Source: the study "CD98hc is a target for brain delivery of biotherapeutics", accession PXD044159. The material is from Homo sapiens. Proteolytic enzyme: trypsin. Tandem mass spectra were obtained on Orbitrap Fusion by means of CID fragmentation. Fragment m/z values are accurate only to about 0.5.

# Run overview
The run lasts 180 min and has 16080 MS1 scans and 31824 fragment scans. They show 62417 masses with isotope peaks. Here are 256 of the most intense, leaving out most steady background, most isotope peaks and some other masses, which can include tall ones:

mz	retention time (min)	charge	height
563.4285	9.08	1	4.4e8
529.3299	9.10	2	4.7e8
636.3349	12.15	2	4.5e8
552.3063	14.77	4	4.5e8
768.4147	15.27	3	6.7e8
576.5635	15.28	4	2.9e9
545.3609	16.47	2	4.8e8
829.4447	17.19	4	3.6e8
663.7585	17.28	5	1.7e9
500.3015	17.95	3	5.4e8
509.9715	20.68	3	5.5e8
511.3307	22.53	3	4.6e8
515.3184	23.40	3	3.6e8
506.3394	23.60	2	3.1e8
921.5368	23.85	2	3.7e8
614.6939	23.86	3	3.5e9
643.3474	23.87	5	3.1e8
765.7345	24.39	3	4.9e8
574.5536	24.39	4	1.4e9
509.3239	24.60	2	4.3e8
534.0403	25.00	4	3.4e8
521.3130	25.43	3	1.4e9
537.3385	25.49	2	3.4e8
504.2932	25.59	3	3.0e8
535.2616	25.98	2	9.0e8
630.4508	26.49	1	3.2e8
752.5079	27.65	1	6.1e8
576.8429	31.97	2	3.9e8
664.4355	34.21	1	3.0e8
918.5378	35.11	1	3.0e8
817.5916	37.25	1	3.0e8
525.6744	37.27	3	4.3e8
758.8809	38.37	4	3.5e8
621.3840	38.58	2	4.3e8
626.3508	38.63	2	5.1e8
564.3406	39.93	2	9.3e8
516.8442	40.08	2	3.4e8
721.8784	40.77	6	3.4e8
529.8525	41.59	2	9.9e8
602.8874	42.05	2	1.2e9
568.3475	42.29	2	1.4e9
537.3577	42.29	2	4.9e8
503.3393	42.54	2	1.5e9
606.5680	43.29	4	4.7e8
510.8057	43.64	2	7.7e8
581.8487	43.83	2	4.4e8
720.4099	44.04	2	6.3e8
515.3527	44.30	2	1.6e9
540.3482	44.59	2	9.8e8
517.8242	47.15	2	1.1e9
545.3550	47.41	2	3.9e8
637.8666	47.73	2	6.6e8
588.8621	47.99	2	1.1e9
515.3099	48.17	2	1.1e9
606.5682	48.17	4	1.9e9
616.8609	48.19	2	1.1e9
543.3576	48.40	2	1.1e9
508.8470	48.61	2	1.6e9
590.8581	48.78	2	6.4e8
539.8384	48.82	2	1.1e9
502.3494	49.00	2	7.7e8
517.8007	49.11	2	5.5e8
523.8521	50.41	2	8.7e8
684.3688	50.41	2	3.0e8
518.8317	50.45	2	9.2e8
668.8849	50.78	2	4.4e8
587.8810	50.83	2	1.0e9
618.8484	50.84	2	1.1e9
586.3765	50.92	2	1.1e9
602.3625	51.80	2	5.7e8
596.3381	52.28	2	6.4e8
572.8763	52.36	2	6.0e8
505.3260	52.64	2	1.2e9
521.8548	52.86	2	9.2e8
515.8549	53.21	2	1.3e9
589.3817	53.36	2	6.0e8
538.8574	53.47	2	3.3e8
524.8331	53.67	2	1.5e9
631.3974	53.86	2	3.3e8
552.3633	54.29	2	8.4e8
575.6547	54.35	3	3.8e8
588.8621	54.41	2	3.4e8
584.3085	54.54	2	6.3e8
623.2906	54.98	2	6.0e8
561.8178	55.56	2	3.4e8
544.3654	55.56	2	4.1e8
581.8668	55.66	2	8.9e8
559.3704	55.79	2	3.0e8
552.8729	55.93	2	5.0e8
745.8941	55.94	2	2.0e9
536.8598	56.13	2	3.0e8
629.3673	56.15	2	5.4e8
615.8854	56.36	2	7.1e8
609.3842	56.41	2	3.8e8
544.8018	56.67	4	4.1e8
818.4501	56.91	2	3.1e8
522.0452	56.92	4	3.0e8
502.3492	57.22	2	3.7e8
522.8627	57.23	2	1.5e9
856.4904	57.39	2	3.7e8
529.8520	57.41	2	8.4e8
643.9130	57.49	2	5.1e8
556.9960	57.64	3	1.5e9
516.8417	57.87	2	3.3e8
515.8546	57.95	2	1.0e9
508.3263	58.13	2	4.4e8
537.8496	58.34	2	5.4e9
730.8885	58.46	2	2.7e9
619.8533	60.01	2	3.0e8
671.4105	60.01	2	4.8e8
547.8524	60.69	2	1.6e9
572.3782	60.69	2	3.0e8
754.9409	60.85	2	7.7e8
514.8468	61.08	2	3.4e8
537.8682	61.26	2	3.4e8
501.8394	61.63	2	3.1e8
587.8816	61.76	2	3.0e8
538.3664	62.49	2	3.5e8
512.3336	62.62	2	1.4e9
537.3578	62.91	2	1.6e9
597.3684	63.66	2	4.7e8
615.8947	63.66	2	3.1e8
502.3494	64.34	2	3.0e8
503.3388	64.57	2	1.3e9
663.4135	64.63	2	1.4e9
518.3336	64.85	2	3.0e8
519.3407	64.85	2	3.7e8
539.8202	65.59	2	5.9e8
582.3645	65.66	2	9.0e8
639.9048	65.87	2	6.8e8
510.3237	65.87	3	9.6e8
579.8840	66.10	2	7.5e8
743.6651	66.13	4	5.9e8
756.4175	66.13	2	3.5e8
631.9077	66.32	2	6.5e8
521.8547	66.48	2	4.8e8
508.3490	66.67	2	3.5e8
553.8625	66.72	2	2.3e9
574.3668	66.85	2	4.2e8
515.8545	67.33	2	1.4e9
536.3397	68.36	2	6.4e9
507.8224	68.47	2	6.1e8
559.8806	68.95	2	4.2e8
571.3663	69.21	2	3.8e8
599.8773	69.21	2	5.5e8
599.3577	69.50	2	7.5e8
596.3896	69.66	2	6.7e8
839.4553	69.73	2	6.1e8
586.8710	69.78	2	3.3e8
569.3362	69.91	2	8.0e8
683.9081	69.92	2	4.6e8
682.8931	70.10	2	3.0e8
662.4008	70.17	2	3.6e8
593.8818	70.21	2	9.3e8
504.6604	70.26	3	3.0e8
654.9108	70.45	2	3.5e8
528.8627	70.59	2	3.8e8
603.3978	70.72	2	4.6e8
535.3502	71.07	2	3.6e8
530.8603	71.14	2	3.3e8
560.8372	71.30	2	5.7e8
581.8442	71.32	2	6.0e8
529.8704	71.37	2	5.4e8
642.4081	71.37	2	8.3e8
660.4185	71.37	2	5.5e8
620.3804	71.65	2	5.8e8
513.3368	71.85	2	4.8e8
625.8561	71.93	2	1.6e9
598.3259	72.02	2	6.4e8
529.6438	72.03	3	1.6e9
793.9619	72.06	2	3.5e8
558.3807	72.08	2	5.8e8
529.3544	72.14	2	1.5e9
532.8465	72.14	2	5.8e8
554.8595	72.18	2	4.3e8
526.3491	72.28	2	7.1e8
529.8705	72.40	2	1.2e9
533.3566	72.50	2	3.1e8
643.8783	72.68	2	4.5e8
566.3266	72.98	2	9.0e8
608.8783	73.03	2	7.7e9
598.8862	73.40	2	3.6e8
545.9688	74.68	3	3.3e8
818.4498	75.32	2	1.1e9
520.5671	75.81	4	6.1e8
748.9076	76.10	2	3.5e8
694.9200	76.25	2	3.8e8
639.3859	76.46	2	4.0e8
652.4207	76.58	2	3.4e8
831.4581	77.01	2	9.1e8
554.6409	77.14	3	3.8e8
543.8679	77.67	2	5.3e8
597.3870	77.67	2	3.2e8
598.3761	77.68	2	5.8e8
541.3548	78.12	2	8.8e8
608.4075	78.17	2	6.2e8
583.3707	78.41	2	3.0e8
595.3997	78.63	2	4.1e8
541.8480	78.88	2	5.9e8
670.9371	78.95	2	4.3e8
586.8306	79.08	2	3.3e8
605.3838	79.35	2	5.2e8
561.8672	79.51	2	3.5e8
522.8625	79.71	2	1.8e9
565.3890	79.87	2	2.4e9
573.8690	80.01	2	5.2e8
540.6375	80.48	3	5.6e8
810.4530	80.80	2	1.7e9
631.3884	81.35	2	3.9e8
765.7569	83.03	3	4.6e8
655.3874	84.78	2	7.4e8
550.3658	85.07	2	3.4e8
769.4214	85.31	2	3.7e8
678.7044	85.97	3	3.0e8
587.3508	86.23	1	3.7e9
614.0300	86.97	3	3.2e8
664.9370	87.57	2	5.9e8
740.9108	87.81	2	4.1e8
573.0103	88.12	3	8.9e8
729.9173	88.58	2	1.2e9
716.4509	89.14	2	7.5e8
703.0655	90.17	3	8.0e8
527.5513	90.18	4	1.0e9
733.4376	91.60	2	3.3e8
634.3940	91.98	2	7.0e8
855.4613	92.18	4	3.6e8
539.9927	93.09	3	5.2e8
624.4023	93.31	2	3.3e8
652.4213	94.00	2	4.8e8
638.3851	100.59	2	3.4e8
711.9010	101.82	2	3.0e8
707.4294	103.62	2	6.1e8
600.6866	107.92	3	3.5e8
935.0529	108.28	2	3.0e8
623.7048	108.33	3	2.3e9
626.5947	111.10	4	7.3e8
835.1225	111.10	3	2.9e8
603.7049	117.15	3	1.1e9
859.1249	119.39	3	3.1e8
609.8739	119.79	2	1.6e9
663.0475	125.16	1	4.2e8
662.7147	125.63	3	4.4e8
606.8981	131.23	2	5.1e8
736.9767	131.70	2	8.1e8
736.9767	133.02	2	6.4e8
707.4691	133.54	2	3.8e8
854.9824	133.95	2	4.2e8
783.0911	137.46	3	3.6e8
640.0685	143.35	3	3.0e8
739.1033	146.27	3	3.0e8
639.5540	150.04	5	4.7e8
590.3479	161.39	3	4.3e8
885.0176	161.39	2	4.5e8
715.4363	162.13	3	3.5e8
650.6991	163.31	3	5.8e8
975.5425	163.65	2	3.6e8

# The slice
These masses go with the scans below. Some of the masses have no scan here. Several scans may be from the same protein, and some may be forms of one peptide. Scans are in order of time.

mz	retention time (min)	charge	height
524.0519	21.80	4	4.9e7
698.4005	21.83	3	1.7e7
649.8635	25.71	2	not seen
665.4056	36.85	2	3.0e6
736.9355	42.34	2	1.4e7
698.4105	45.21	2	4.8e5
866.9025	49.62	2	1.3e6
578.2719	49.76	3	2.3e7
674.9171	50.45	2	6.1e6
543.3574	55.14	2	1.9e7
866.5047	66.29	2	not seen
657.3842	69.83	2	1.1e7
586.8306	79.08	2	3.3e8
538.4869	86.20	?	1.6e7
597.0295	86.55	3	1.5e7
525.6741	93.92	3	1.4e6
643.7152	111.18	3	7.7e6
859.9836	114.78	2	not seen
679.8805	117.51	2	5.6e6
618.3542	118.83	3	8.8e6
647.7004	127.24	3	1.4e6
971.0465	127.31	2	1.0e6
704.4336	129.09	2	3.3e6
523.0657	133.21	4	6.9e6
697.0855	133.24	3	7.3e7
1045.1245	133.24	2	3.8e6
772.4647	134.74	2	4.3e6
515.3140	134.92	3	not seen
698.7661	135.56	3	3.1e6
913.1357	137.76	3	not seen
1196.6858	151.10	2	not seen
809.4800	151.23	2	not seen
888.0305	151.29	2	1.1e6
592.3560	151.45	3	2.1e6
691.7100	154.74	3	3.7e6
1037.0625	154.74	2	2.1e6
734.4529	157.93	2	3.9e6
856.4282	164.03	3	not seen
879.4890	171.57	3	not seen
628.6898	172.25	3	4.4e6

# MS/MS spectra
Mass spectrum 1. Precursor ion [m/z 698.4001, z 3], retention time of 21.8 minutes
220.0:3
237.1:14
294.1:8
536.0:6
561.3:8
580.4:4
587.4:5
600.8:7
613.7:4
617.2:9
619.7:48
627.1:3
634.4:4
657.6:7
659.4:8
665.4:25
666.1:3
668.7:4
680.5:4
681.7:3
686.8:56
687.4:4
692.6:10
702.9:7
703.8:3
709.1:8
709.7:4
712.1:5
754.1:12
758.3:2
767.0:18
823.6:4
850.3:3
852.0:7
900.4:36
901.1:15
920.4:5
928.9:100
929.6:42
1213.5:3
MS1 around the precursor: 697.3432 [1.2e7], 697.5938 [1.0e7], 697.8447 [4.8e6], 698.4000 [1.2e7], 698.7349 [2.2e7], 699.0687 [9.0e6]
Leading candidate: VHGPGIQSGTTNK[TMT6plex]PNK[TMT6plex]
Reliability: secure, 99%
Ions assigned: y3 587.4, y6(2+) 580.4, y9(2+) 702.9, y10(2+) 767.0, y11(2+) 823.6, y12(2+) 852.0, y13(2+) 900.4, y13(3+) 600.8, y14(2+) 928.9, y14(3+) 619.7, y15(3+) 665.4, b2 237.1, b3 294.1, b6 561.3, b13(2+) 754.1, p-H2O(3+) 692.6

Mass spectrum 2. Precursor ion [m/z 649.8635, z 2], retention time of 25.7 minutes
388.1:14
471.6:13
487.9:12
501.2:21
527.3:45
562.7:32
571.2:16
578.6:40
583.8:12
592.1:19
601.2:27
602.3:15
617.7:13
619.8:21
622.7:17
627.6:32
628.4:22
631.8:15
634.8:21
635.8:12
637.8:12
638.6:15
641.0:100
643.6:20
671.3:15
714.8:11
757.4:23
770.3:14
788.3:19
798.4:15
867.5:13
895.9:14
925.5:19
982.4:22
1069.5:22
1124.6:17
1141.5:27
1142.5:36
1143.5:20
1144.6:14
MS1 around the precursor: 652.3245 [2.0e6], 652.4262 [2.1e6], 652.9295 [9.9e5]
Leading candidate: [TMT6plex]-SALTWHQAR
Reliability: secure, 99%
Ions assigned: y6 798.4, y8 982.4, b2 388.1, b3 501.2, b5 788.3, b6 925.5, b7(2+) 527.3, b8 1124.6, b8(2+) 562.7, b5-H2O 770.3, p-H2O(2+) 641.0

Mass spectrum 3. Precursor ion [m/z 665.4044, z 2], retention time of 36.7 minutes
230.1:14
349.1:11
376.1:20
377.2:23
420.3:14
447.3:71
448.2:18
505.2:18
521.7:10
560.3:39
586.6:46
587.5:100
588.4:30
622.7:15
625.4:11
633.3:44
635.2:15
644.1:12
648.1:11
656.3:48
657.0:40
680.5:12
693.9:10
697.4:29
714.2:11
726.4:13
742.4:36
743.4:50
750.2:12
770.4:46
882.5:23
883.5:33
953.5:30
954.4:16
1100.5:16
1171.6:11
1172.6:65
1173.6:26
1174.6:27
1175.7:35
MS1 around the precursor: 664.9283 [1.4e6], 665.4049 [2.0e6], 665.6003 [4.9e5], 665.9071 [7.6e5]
Leading candidate: [TMT6plex]-FAGQHIAK[TMT6plex]
Reliability: secure, 99%
Ions assigned: y1 376.1, y2 447.3, y3 560.3, y4 697.4, y6 882.5, y7 953.5, b1 377.2, b2 448.2, b3 505.2, b4 633.3, b5 770.4, b6 883.5, y4-NH3 680.5, a2 420.3, y4(2+) or a1 349.1, p-H2O(2+) 656.3

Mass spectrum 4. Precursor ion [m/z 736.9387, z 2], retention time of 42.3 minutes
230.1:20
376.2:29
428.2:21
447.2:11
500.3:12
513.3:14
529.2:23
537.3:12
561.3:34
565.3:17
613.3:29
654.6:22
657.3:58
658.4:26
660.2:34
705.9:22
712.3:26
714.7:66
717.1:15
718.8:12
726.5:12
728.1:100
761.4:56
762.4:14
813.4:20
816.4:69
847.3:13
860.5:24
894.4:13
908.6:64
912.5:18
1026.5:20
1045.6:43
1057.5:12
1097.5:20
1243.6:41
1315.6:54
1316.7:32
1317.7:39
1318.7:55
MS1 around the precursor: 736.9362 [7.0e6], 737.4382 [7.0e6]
Leading candidate: [TMT6plex]-PTHFTVNAK[TMT6plex]
Reliability: secure, 99%
Ions assigned: y1 376.2, y2 447.2, y3 561.3, y4 660.2, y5 761.4, y6 908.6, y7 1045.6, b2 428.2, b3 565.3, b4 712.3, b5 813.4, b6 912.5, b7 1026.5, b8 1097.5, b6-H2O 894.4, a3 537.3, p-H2O(2+) 728.1, y5 M+1 762.4

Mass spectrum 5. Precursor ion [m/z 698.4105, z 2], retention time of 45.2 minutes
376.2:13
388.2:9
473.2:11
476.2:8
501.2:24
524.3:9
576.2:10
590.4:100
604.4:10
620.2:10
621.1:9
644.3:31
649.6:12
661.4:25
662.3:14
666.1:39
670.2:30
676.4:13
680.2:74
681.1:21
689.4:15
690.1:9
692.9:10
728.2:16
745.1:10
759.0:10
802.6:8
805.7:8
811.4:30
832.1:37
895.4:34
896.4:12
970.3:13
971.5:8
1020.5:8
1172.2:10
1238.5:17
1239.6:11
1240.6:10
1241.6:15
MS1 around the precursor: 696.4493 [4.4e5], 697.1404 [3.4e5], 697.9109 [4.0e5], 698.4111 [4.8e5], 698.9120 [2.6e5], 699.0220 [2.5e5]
Leading candidate: [TMT6plex]-ASLPHGPMK[TMT6plex]
Reliability: secure, 98%
Ions assigned: y1 376.2, y3 604.4, y4 661.4, y6 895.4, b2 388.2, b3 501.2, b8 1020.5, y4-NH3 644.3, a3 473.2, p-H2O(2+) 689.4, y4 M+1 662.3, y6 M+1 896.4

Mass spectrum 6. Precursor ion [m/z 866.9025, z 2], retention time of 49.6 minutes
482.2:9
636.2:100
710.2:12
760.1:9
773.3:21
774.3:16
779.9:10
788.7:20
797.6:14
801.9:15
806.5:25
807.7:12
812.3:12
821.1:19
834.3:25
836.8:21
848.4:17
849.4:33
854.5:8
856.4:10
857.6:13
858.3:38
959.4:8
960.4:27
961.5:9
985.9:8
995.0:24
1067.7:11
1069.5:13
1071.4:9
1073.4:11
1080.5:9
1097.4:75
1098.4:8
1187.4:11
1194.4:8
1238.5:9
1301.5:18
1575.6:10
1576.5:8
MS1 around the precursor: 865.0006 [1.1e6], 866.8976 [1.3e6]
Leading candidate: [TMT6plex]-AMNNNWHPGC[Carbamidomethyl]FR
Reliability: secure, 99%
Ions assigned: y3 482.2, y5 636.2, y6 773.3, y7 959.4, y8 1073.4, y9 1187.4, y10 1301.5, b5 774.3, b6 960.4, b7 1097.4, b8 1194.4, b11(2+) 779.9, b7-NH3 1080.5, a7 1069.5, p-H2O(2+) 858.3, b6 M+1 961.5, b7 M+1 1098.4

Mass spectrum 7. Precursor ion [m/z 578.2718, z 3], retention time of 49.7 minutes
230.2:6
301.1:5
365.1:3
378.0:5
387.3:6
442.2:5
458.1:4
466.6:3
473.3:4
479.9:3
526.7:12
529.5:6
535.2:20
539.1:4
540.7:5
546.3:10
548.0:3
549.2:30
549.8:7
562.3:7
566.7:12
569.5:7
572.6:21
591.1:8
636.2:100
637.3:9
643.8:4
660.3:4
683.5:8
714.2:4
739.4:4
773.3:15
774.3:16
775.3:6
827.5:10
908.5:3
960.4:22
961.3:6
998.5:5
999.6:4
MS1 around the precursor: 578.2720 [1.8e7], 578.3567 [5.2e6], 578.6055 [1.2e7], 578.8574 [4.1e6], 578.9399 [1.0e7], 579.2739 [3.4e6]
The same neutral mass as scan 6, in a different charge state and at about the same time. Recurring here: that scan's b5, b6, y5 and y6.
Leading candidate: [TMT6plex]-AMNNNWHPGC[Carbamidomethyl]FR
Reliability: secure, 99%
Ions assigned: y4 539.1, y5 636.2, y6 773.3, y6(2+) 387.3, b1 301.1, b3 546.3, b4 660.3, b5 774.3, b6 960.4, b7(2+) 549.2, p-H2O(3+) 572.6, y5 M+1 637.3, b5 M+1 775.3, b6 M+1 961.3

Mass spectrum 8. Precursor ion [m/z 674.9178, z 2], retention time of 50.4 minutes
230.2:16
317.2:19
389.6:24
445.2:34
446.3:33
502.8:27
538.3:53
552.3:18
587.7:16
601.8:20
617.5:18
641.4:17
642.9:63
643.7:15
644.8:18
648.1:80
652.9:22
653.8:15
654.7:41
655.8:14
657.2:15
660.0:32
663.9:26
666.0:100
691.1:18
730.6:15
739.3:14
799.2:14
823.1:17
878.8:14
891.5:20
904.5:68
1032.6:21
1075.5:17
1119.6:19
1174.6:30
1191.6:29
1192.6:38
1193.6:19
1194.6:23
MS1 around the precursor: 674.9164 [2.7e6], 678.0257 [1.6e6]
Leading candidate: [TMT6plex]-SQPVHILAVR
Reliability: secure, 99%
Ions assigned: y8 904.5, y9 1032.6, b1 317.2, b2 445.2, b4 641.4, b6 891.5, b7(2+) 502.8, b8 1075.5, b8(2+) 538.3, b9 1174.6, p-H2O(2+) 666.0

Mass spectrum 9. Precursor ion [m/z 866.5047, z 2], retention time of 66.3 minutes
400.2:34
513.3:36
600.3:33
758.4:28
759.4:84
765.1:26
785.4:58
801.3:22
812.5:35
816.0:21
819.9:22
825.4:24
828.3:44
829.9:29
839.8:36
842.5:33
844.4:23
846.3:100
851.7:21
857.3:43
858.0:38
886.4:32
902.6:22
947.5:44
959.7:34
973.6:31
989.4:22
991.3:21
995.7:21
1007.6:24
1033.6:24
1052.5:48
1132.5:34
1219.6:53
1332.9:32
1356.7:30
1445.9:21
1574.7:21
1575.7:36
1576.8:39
Leading candidate: [TMT6plex]-GLLSGQTSPTNAK[TMT6plex]
Reliability: secure, 99%
Ions assigned: y5 759.4, y6 846.3, y7 947.5, y9 1132.5, y10 1219.6, y12 1445.9, b2 400.2, b3 513.3, b4 600.3, b6 785.4, b7 886.4, b8 973.6, b12 1356.7, b9-H2O 1052.5, p-H2O(2+) 857.3

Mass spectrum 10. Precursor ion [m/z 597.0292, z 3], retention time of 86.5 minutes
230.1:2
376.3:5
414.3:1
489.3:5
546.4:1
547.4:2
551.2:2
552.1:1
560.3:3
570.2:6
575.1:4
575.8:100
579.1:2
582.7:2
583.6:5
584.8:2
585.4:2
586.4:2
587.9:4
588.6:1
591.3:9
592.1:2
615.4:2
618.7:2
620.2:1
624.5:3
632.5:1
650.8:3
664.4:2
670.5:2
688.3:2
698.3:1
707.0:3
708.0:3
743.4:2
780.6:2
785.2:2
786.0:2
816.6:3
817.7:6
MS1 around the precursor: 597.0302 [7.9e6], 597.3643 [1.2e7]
Leading candidate: [TMT6plex]-LRLEVNM[Oxidation]QALK[TMT6plex]
Reliability: probable, 90%
Ions assigned: y1 376.3, y2 489.3, y3 560.3, b8(2+) 615.4, b9(2+) 650.8, p-H2O(3+) 591.3

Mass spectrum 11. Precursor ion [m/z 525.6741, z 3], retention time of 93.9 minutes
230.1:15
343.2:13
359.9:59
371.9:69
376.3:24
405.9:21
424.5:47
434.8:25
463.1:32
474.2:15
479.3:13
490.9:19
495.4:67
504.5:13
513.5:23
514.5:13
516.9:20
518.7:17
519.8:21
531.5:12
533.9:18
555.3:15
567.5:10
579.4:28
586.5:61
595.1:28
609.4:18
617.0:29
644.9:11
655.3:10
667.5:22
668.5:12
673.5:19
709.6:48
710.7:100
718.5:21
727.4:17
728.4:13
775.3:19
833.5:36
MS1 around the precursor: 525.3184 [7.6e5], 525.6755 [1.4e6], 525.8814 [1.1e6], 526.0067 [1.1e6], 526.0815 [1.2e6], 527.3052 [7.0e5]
Leading candidate: [TMT6plex]-LVLYDRPLK[TMT6plex]
Reliability: secure, 99%
Ions assigned: y1 376.3, y3 586.5, y4(2+) 371.9, y7(2+) 567.5, y8(2+) 617.0, b1 343.2, b3 555.3, b4 718.5, b4(2+) 359.9, b5 833.5, b6(2+) 495.4, p-H2O(3+) 519.8

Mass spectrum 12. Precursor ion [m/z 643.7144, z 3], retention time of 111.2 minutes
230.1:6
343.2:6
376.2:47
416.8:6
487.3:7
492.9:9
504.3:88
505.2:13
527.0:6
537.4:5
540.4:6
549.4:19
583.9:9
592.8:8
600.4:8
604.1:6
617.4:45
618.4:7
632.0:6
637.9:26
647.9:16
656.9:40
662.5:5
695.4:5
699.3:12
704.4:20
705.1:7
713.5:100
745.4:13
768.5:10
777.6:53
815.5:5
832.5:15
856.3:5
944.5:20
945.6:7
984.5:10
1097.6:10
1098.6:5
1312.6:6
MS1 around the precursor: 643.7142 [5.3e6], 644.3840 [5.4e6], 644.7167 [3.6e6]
Leading candidate: [TMT6plex]-YAK[TMT6plex]YAEQIQK[TMT6plex]
Reliability: probable, 90%
Ions assigned: y1 376.2, y2 504.3, y3 617.4, y4 745.4, b4 984.5, b4(2+) 492.9, b6(2+) 592.8, b7 1312.6, b7(2+) 656.9, b8(2+) 713.5, b9(2+) 777.6, y2-NH3 487.3, y3-NH3 600.4, b6-H2O(2+) 583.9, b7-H2O(2+) 647.9, b8-H2O(2+) 704.4, b9-H2O(2+) 768.5, p-H2O(3+) 637.9, y2 M+1 505.2, y3 M+1 618.4

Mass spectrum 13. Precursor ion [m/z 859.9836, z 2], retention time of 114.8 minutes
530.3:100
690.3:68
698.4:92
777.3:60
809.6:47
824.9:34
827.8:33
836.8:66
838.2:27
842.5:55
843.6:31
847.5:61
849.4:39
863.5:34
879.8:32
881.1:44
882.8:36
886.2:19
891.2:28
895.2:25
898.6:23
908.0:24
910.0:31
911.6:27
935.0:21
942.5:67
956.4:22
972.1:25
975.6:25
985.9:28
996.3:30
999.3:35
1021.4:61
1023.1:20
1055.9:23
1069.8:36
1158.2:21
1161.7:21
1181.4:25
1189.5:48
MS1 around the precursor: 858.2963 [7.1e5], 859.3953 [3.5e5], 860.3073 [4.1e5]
Leading candidate: [TMT6plex]-SLMESPFPAPGK[TMT6plex]
Reliability: probable, 90%
Ions assigned: y3 530.3, y5 698.4, y7 942.5, b4 690.3, b5 777.3, b7 1021.4, b9 1189.5

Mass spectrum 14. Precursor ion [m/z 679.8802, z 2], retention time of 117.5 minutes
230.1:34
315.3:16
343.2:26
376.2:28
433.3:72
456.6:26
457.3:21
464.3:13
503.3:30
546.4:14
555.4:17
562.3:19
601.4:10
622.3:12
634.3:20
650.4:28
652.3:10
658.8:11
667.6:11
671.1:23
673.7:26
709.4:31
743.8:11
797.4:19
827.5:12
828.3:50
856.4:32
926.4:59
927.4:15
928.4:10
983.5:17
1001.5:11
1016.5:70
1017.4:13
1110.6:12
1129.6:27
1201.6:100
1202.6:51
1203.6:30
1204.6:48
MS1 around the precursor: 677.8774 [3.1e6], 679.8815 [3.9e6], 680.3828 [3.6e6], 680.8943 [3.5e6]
Leading candidate: [TMT6plex]-LC[Carbamidomethyl]FFEGK[TMT6plex]
Reliability: secure, 99%
Ions assigned: y1 376.2, y2 433.3, y3 562.3, y4 709.4, y5 856.4, y6 1016.5, b1 343.2, b2 503.3, b3 650.4, b4 797.4, b5 926.4, b6 983.5, a1 315.3, a3 622.3, p-H2O(2+) 671.1, b5 M+1 927.4, y6 M+1 1017.4

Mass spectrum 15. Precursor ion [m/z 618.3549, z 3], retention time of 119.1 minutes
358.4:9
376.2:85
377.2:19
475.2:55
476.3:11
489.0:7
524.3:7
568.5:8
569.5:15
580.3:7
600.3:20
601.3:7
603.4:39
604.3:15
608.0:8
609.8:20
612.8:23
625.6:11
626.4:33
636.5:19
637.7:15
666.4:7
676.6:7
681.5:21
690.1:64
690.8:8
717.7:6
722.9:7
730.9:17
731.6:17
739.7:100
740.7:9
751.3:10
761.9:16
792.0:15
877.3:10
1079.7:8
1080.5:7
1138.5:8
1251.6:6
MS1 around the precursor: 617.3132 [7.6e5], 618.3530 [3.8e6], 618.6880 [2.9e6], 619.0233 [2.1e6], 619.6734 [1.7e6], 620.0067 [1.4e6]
Leading candidate: VHINPNSLFDIQVK[TMT6plex]
Reliability: favoured, 80%
Ions assigned: y1 376.2, y2 475.2, y3 603.4, y13(2+) 877.3, b10(2+) 569.5, b11(2+) 625.6, b12(2+) 690.1, b13(2+) 739.7, y1 M+1 377.2, y2 M+1 476.3, y3 M+1 604.3

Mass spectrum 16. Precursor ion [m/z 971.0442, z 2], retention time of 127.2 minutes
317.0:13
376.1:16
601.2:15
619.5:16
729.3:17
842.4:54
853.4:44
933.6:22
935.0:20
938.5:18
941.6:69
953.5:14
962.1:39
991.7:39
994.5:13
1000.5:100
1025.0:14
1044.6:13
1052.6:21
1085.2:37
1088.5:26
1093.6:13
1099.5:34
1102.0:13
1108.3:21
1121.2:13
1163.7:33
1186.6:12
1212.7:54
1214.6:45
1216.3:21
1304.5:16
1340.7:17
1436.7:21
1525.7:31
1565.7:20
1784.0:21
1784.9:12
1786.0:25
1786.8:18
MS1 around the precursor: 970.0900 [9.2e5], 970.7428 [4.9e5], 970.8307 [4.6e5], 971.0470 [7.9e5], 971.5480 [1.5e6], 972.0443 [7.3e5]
Leading candidate: [TMT6plex]-SVGQQLVFSFNEK[TMT6plex]
Reliability: secure, 99%
Ions assigned: y1 376.1, y3 619.5, y5 853.4, y6 1000.5, y7 1099.5, y8 1212.7, y9 1340.7, y11 1525.7, b1 317.0, b4 601.2, b5 729.3, b6 842.4, b7 941.6, b8 1088.5, b11 1436.7, b12 1565.7, p-H2O(2+) 962.1

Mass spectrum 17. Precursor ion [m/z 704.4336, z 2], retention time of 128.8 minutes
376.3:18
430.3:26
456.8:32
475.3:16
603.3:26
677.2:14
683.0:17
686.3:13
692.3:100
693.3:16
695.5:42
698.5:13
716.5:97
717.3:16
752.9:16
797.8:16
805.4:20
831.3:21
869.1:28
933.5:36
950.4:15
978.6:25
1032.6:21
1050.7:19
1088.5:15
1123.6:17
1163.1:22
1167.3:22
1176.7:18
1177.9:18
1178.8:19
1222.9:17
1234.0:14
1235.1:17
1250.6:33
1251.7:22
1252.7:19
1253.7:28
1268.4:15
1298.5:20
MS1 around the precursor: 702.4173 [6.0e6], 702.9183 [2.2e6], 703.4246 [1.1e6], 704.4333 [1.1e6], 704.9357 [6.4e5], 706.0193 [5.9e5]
Leading candidate: [TMT6plex]-SLFDIQVK[TMT6plex]
Reliability: secure, 99%
Ions assigned: y1 376.3, y2 475.3, y3 603.3, y4 716.5, y6 978.6, b2 430.3, b4 692.3, b5 805.4, b6 933.5, b7 1032.6, p-H2O(2+) 695.5, b4 M+1 693.3, y4 M+1 717.3

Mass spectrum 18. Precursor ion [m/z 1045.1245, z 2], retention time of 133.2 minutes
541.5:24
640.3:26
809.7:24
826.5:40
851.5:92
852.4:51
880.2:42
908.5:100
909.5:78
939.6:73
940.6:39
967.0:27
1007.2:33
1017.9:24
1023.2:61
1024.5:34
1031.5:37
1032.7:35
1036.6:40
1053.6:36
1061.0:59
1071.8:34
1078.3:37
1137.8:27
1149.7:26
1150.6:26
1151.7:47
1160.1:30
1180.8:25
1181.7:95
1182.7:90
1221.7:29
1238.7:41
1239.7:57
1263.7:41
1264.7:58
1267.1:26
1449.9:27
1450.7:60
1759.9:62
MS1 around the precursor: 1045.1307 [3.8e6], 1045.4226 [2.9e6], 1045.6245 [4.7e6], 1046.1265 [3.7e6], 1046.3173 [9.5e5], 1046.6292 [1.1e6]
Leading candidate: [TMT6plex]-TPLVSVLLEGPPHSGK[TMT6plex]
Reliability: probable, 90%
Ions assigned: y6 851.5, y7 908.5, y9 1150.6, y10 1263.7, y12 1449.9, y15(2+) 880.2, b3 541.5, b6 826.5, b7 939.6, b9 1181.7, b10 1238.7, b10-NH3 1221.7, y4-NH3 or b4 640.3, y6 M+1 852.4, b7 M+1 940.6, b9 M+1 1182.7

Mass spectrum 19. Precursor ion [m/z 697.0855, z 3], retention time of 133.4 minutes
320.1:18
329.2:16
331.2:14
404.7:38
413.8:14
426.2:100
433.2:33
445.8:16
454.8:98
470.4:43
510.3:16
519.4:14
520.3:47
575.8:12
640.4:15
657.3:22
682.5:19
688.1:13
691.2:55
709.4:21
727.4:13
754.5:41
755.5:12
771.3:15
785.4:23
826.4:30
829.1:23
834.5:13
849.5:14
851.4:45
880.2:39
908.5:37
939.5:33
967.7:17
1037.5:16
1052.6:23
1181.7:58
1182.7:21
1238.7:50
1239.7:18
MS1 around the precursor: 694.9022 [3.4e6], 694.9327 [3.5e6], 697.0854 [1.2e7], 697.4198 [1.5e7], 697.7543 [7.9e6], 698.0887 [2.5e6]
Same neutral mass as scan 18, at another charge and at about the same time. The peaks in common include that scan's b6, b7, b9, b10, y6, y7 and y15(2+).
Leading candidate: [TMT6plex]-TPLVSVLLEGPPHSGK[TMT6plex]
Reliability: secure, 99%
Ions assigned: y2 433.2, y3 520.3, y4 657.3, y4(2+) 329.2, y5 754.5, y6 851.4, y6(2+) 426.2, y7 908.5, y8 1037.5, y8(2+) 519.4, y9(2+) 575.8, y15(2+) 880.2, b1 331.2, b4 640.4, b5 727.4, b6 826.4, b7 939.5, b7(2+) 470.4, b8 1052.6, b9 1181.7, b10 1238.7, b13(2+) 785.4, b14(2+) 829.1, y6-NH3 834.5, y8-H2O(2+) 510.3, b5-H2O 709.4, y7(2+) or y11(3+) 454.8, p-H2O(3+) 691.2, y5 M+1 755.5, b9 M+1 1182.7, b10 M+1 1239.7

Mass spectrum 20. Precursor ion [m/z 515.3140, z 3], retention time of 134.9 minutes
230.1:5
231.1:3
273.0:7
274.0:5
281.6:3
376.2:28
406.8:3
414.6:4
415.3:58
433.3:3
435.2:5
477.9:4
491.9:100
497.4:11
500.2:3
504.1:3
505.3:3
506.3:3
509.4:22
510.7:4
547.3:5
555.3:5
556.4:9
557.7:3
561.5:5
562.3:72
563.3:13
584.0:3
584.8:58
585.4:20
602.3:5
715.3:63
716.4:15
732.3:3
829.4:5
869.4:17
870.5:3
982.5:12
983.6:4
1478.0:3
Leading candidate: [TMT6plex]-VADSLPGLWK[TMT6plex]
Reliability: secure, 99%
Ions assigned: y1 376.2, y2 562.3, y2(2+) 281.6, y4 732.3, y5 829.4, y5(2+) 415.3, b4 602.3, b5 715.3, b7 869.4, b7(2+) 435.2, b8 982.5, b8(2+) 491.9, b9(2+) 584.8, y7-H2O(2+) 506.3, b3-H2O 497.4, p-H2O(3+) 509.4, y2 M+1 563.3, b5 M+1 716.4, b7 M+1 870.5, b8 M+1 983.6

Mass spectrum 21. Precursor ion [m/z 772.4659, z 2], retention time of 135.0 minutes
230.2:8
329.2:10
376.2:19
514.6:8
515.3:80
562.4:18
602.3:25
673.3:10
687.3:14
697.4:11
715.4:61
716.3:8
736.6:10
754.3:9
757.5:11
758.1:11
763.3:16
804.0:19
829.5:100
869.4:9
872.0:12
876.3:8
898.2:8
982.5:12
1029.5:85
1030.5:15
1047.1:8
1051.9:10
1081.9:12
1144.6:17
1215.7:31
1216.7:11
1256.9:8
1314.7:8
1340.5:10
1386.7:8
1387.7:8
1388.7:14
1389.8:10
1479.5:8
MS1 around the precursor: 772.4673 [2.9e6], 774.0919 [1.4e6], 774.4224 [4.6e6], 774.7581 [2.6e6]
The same neutral mass as scan 20, in a different charge state and at about the same time. Recurring here: scan 20's b4, b5, b7, b8, y1, y2 and y5.
Leading candidate: [TMT6plex]-VADSLPGLWK[TMT6plex]
Reliability: secure, 99%
Ions assigned: y1 376.2, y2 562.4, y5 829.5, y7 1029.5, y8 1144.6, y9 1215.7, b1 329.2, b3 515.3, b4 602.3, b5 715.4, b7 869.4, b8 982.5, b5-H2O 697.4, p-H2O(2+) 763.3, b5 M+1 716.3, y7 M+1 1030.5, y9 M+1 1216.7

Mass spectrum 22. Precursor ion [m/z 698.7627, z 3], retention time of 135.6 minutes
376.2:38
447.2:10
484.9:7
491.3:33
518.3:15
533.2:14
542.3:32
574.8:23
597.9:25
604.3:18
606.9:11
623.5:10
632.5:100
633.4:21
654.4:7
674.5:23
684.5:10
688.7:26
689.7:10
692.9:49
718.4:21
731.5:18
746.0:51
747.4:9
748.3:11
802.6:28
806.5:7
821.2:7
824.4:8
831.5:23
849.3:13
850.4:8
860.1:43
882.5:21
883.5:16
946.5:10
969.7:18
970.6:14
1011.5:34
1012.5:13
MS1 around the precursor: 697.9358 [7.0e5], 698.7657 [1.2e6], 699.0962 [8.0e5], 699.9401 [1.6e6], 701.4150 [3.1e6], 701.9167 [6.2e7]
Leading candidate: [TMT6plex]-K[TMT6plex]LTAYLDLNLDK[TMT6plex]
Reliability: secure, 99%
Ions assigned: y1 376.2, y2 491.3, y3 604.3, y4 718.4, y5 831.5, y6 946.5, b5(2+) 518.3, b6(2+) 574.8, b7(2+) 632.5, b9(2+) 746.0, b10(2+) 802.6, b11(2+) 860.1, b7-H2O(2+) 623.5, p-H2O(3+) 692.9

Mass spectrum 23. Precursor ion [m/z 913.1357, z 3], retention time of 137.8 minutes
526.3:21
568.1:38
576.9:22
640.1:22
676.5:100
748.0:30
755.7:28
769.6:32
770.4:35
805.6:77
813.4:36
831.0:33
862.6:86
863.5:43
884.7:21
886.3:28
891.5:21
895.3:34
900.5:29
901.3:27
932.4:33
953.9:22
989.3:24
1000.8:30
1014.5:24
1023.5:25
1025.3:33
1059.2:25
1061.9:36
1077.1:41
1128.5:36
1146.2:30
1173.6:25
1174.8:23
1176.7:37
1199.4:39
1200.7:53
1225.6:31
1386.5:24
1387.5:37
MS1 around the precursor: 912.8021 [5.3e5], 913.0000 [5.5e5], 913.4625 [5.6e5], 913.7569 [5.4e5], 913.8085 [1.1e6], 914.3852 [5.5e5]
Leading candidate: [TMT6plex]-AVTLHDQGTAQWADLSSQFYLR at M+1
Reliability: favoured, 80%
Ions assigned: y6 813.4, y7 900.5, y9 1128.5, y10 1199.4, y18(2+) 1061.9, b8(2+) 526.3, b9(2+) 576.9, b11(2+) 676.5, b12(2+) 769.6, b14(2+) 862.6, b20(2+) 1225.6, a8 1023.5, b16-NH3(2+) or b16-H2O(2+) 953.9

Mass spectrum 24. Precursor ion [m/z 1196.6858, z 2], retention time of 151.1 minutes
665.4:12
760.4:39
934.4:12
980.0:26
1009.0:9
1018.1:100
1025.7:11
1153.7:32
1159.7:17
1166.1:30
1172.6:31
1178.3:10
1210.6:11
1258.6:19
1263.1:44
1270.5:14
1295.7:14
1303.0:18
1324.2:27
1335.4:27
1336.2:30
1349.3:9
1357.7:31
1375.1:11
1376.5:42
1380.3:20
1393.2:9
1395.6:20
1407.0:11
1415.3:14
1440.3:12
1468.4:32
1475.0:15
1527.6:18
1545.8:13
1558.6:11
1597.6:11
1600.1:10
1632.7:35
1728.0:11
Leading candidate: [TMT6plex]-QPPLVTGISPNEGIPWTK[TMT6plex]
Reliability: probable, 90%
Ions assigned: y4 760.4, y9 1270.5, y10 1357.7, y12 1527.6, y14 1728.0, y17(2+) 1018.1, b4 665.4, b14 1632.7

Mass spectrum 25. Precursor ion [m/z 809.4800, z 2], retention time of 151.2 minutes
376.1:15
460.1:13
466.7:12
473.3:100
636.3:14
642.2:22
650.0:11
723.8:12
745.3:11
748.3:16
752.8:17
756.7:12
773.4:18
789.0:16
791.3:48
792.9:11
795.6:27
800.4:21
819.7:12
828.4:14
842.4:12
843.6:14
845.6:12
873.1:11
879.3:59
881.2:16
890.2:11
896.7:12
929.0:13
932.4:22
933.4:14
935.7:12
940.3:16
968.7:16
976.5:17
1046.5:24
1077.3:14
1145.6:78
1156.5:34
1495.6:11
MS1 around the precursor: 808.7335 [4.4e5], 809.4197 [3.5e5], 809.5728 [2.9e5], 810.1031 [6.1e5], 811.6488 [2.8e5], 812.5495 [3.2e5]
Leading candidate: [TMT6plex]-AVELMC[Carbamidomethyl]LVPK[TMT6plex]
Reliability: secure, 99%
Ions assigned: y1 376.1, y2 473.3, y6 976.5, b5 773.4, b7 1046.5, b8 1145.6, y5-NH3 828.4, p-H2O(2+) 800.4

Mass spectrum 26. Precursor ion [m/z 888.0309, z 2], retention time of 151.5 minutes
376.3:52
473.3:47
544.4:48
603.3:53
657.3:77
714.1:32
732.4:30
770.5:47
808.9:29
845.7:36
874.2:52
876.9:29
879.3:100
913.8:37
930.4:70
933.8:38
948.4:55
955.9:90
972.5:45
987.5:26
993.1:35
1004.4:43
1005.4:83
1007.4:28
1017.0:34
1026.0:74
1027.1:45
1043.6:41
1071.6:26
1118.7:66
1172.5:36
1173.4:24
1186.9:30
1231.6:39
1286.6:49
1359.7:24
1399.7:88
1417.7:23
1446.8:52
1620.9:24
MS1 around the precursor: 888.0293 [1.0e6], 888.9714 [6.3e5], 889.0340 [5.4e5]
Leading candidate: [TMT6plex]-VSQLLC[Carbamidomethyl]LENIK[TMT6plex]
Reliability: secure, 99%
Ions assigned: y1 376.3, y3 603.3, y4 732.4, y5 845.7, y6 1005.4, y7 1118.7, y8 1231.6, y9 1359.7, y10 1446.8, b3 544.4, b4 657.3, b5 770.5, b6 930.4, b7 1043.6, b8 1172.5, b9 1286.6, b10 1399.7, y6-H2O 987.5, p-H2O(2+) 879.3, b8 M+1 1173.4

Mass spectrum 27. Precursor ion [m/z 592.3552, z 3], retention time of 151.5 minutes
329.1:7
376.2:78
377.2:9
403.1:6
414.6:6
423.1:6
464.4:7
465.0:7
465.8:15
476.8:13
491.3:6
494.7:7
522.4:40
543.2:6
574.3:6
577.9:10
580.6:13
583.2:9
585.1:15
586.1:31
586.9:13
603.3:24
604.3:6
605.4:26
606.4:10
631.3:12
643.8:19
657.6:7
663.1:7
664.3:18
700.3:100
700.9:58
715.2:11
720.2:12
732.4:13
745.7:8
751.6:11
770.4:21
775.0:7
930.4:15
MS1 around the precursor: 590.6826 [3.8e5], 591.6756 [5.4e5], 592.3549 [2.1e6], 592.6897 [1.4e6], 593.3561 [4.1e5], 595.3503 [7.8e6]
Same neutral mass as scan 26, in a different charge state and at about the same time. Shared peaks include that scan's b5, b6, y1, y3 and y4.
Leading candidate: [TMT6plex]-VSQLLC[Carbamidomethyl]LENIK[TMT6plex]
Reliability: secure, 99%
Ions assigned: y1 376.2, y3 603.3, y4 732.4, y5(2+) 423.1, b1 329.1, b5 770.4, b6 930.4, b6(2+) 465.8, b7(2+) 522.4, b9(2+) 643.8, b10(2+) 700.3, b8-H2O(2+) 577.9, y1 M+1 377.2, y3 M+1 604.3

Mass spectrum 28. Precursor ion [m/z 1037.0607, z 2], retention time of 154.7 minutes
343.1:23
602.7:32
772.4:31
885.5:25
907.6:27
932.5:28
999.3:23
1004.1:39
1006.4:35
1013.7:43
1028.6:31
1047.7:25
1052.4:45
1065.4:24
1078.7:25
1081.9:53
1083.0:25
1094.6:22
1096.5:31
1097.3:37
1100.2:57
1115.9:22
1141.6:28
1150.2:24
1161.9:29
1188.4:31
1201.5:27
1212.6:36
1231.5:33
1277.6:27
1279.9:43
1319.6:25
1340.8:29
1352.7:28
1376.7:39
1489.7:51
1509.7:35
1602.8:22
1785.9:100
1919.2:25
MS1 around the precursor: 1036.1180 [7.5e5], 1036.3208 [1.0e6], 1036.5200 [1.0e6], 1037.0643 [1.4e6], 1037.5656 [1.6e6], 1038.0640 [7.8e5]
Leading candidate: [TMT6plex]-LQLGMLQQAQC[Carbamidomethyl]GLDLR
Reliability: secure, 99%
Ions assigned: y8 932.5, y10 1188.4, y13 1489.7, y14 1602.8, b1 343.1, b5 772.4, b6 885.5, b7 1013.7, b8 1141.6, b9 1212.6, b10 1340.8, b14 1785.9

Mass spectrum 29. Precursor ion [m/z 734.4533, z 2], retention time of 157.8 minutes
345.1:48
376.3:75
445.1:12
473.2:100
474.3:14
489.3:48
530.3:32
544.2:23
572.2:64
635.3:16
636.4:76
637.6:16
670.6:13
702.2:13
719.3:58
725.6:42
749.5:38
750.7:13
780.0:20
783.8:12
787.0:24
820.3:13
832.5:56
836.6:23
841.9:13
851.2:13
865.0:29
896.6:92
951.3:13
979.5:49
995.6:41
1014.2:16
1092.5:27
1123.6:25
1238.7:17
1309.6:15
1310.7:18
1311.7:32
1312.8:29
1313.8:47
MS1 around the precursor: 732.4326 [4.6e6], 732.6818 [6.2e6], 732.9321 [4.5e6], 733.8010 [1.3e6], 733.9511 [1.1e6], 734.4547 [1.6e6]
Leading candidate: [TMT6plex]-DQVFIFLK[TMT6plex]
Reliability: secure, 99%
Ions assigned: y1 376.3, y2 489.3, y3 636.4, y4 749.5, y5 896.6, y6 995.6, y7 1123.6, b1 345.1, b2 473.2, b3 572.2, b4 719.3, b5 832.5, b6 979.5, b7 1092.5, a2 445.1, a3 544.2, p-H2O(2+) 725.6, b2 M+1 474.3, y3 M+1 637.6

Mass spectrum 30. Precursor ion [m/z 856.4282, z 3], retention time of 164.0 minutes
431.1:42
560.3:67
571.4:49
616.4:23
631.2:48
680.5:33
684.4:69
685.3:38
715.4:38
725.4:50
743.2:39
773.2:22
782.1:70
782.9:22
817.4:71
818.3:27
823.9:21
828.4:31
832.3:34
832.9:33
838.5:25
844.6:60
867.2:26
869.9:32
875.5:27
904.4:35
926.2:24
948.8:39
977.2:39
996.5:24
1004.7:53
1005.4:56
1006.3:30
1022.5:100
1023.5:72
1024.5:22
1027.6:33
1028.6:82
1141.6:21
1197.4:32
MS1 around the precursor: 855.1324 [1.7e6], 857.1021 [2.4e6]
Leading candidate: [TMT6plex]-SVLSVC[Carbamidomethyl]FPGC[Carbamidomethyl]LLTSGEAEQQR
Reliability: secure, 99%
Ions assigned: y3 431.1, y4 560.3, y5 631.2, y7 817.4, y8 904.4, y9 1005.4, b4 616.4, b5 715.4, b6 875.5, b7 1022.5, b12(2+) 782.1, b13(2+) 832.3, b17(2+) 1004.7, b20(2+) 1197.4, b14-H2O(2+) 867.2, b12-H2O(2+) or y14(2+) 773.2, b13-H2O(2+) or b13-NH3(2+) 823.9, y7 M+1 818.3, y9 M+1 1006.3, b7 M+1 1023.5

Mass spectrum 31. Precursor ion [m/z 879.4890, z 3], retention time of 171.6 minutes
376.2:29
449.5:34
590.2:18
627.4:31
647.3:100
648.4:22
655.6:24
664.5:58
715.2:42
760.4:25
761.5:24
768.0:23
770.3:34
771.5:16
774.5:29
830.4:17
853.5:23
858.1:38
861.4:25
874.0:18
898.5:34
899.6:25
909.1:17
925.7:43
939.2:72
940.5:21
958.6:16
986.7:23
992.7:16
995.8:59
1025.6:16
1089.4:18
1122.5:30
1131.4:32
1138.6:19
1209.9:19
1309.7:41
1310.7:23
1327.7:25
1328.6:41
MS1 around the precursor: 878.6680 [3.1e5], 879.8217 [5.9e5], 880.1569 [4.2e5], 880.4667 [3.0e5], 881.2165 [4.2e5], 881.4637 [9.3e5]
Leading candidate: [TMT6plex]-DVNIVQFYTPFGEHLGTLK[TMT6plex]
Reliability: secure, 99%
Ions assigned: y1 376.2, y3 590.2, y4 647.3, y5 760.4, y6(2+) 449.5, y10 1327.7, y10(2+) 664.5, y11(2+) 715.2, b5 770.3, b6 898.5, b9 1309.7, b14(2+) 939.2, b15(2+) 995.8, b18(2+) 1131.4, b15-H2O(2+) 986.7, b9(2+) or y10-H2O(2+) 655.6, y4 M+1 648.4, b5 M+1 771.5, b6 M+1 899.6, b9 M+1 1310.7

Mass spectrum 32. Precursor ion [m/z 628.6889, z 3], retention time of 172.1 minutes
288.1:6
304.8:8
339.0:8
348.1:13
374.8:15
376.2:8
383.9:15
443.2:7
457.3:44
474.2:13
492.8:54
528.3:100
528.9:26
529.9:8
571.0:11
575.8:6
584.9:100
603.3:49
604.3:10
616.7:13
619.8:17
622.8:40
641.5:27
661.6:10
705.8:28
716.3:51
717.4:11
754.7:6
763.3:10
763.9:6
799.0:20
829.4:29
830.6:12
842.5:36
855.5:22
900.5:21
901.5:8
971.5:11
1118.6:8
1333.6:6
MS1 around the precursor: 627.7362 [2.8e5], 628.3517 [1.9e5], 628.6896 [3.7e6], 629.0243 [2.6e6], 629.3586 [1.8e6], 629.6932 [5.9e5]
Leading candidate: [TMT6plex]-QLHSAFAALLEDALR
Reliability: secure, 99%
Ions assigned: y2 288.1, y4 474.2, y5 603.3, y6 716.3, y7 829.4, y8 900.5, y9 971.5, y10 1118.6, b3(2+) 304.8, b4(2+) 348.1, b5(2+) 383.9, b6(2+) 457.3, b7(2+) 492.8, b8(2+) 528.3, b9(2+) 584.9, b10(2+) 641.5, b11(2+) 705.8, b12(2+) 763.3, b13(2+) 799.0, b14(2+) 855.5, b5-H2O(2+) 374.8, b9-H2O(2+) 575.8, a2 443.2, p-H2O(3+) 622.8, y5 M+1 604.3, y6 M+1 717.4, y7 M+1 830.6, y8 M+1 901.5

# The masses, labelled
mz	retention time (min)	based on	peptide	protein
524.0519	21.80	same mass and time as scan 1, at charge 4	VHGPGIQSGTTNK[TMT6plex]PNK[TMT6plex]	FLNA
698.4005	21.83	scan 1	VHGPGIQSGTTNK[TMT6plex]PNK[TMT6plex]	FLNA
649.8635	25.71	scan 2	[TMT6plex]-SALTWHQAR	MRC1
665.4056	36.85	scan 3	[TMT6plex]-FAGQHIAK[TMT6plex]	FLNA
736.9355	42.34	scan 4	[TMT6plex]-PTHFTVNAK[TMT6plex]	FLNA
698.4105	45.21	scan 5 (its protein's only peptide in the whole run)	[TMT6plex]-ASLPHGPMK[TMT6plex]	HYCC1 (rests on one peptide)
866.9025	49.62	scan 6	[TMT6plex]-AMNNNWHPGC[Carbamidomethyl]FR	LIMS2
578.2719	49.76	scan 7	[TMT6plex]-AMNNNWHPGC[Carbamidomethyl]FR	LIMS2
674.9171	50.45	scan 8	[TMT6plex]-SQPVHILAVR	GRB10
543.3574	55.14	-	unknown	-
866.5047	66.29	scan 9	[TMT6plex]-GLLSGQTSPTNAK[TMT6plex]	BORCS5
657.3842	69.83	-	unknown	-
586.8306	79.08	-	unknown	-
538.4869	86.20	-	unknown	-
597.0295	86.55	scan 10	[TMT6plex]-LRLEVNM[Oxidation]QALK[TMT6plex]	MYH11
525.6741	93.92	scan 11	[TMT6plex]-LVLYDRPLK[TMT6plex]	RBM15
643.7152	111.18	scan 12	[TMT6plex]-YAK[TMT6plex]YAEQIQK[TMT6plex]	BORCS5
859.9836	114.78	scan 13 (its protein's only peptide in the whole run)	[TMT6plex]-SLMESPFPAPGK[TMT6plex]	DENND2B (rests on one peptide)
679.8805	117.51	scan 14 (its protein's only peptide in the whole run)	[TMT6plex]-LC[Carbamidomethyl]FFEGK[TMT6plex]	MAP4 (rests on one peptide)
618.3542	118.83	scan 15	VHINPNSLFDIQVK[TMT6plex] (uncertain)	PYGM, if the peptide is right
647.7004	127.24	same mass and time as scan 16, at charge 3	[TMT6plex]-SVGQQLVFSFNEK[TMT6plex]	NSF
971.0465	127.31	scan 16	[TMT6plex]-SVGQQLVFSFNEK[TMT6plex]	NSF
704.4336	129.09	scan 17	[TMT6plex]-SLFDIQVK[TMT6plex]	PYGM
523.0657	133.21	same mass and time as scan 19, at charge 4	[TMT6plex]-TPLVSVLLEGPPHSGK[TMT6plex]	NSF
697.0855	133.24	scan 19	[TMT6plex]-TPLVSVLLEGPPHSGK[TMT6plex]	NSF
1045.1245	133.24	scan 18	[TMT6plex]-TPLVSVLLEGPPHSGK[TMT6plex]	NSF
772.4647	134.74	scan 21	[TMT6plex]-VADSLPGLWK[TMT6plex]	MMRN2
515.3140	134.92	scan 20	[TMT6plex]-VADSLPGLWK[TMT6plex]	MMRN2
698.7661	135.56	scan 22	[TMT6plex]-K[TMT6plex]LTAYLDLNLDK[TMT6plex]	ITM2B
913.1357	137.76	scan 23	[TMT6plex]-AVTLHDQGTAQWADLSSQFYLR at M+1 (uncertain)	UBA1, if the peptide is right
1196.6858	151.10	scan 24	[TMT6plex]-QPPLVTGISPNEGIPWTK[TMT6plex]	EXOC2
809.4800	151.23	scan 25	[TMT6plex]-AVELMC[Carbamidomethyl]LVPK[TMT6plex]	KALRN
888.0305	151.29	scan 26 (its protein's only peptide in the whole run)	[TMT6plex]-VSQLLC[Carbamidomethyl]LENIK[TMT6plex]	ARL6 (rests on one peptide)
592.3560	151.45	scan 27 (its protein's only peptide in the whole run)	[TMT6plex]-VSQLLC[Carbamidomethyl]LENIK[TMT6plex]	ARL6 (rests on one peptide)
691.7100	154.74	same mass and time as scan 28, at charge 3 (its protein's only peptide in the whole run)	[TMT6plex]-LQLGMLQQAQC[Carbamidomethyl]GLDLR	SRPX (rests on one peptide)
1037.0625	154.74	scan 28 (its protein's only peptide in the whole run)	[TMT6plex]-LQLGMLQQAQC[Carbamidomethyl]GLDLR	SRPX (rests on one peptide)
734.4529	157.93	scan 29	[TMT6plex]-DQVFIFLK[TMT6plex]	GTF3C1
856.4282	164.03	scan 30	[TMT6plex]-SVLSVC[Carbamidomethyl]FPGC[Carbamidomethyl]LLTSGEAEQQR	GNA13
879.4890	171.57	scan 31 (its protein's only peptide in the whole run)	[TMT6plex]-DVNIVQFYTPFGEHLGTLK[TMT6plex]	WDR35 (rests on one peptide)
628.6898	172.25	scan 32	[TMT6plex]-QLHSAFAALLEDALR	MMRN2

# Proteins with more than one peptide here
- Scans 1, 3 and 4: 3 peptides of Filamin-A (FLNA, P21333). These scans cover residues 360-367, 892-900 and 1360-1375 of its 2647 residues.
- Scans 9 and 12: 2 peptides of BLOC-1-related complex subunit 5 (BORCS5, Q969J3). These scans cover residues 68-80 and 139-148 of its 196 residues.
- Scans 16, 18 and 19: 2 peptides of Vesicle-fusing ATPase (NSF, P46459). These scans cover residues 131-143 and 534-549 of its 744 residues.
- Scans 20, 21 and 32: 2 peptides of Multimerin-2 (MMRN2, Q9H8L6). These scans cover residues 191-200 and 591-605 of its 949 residues.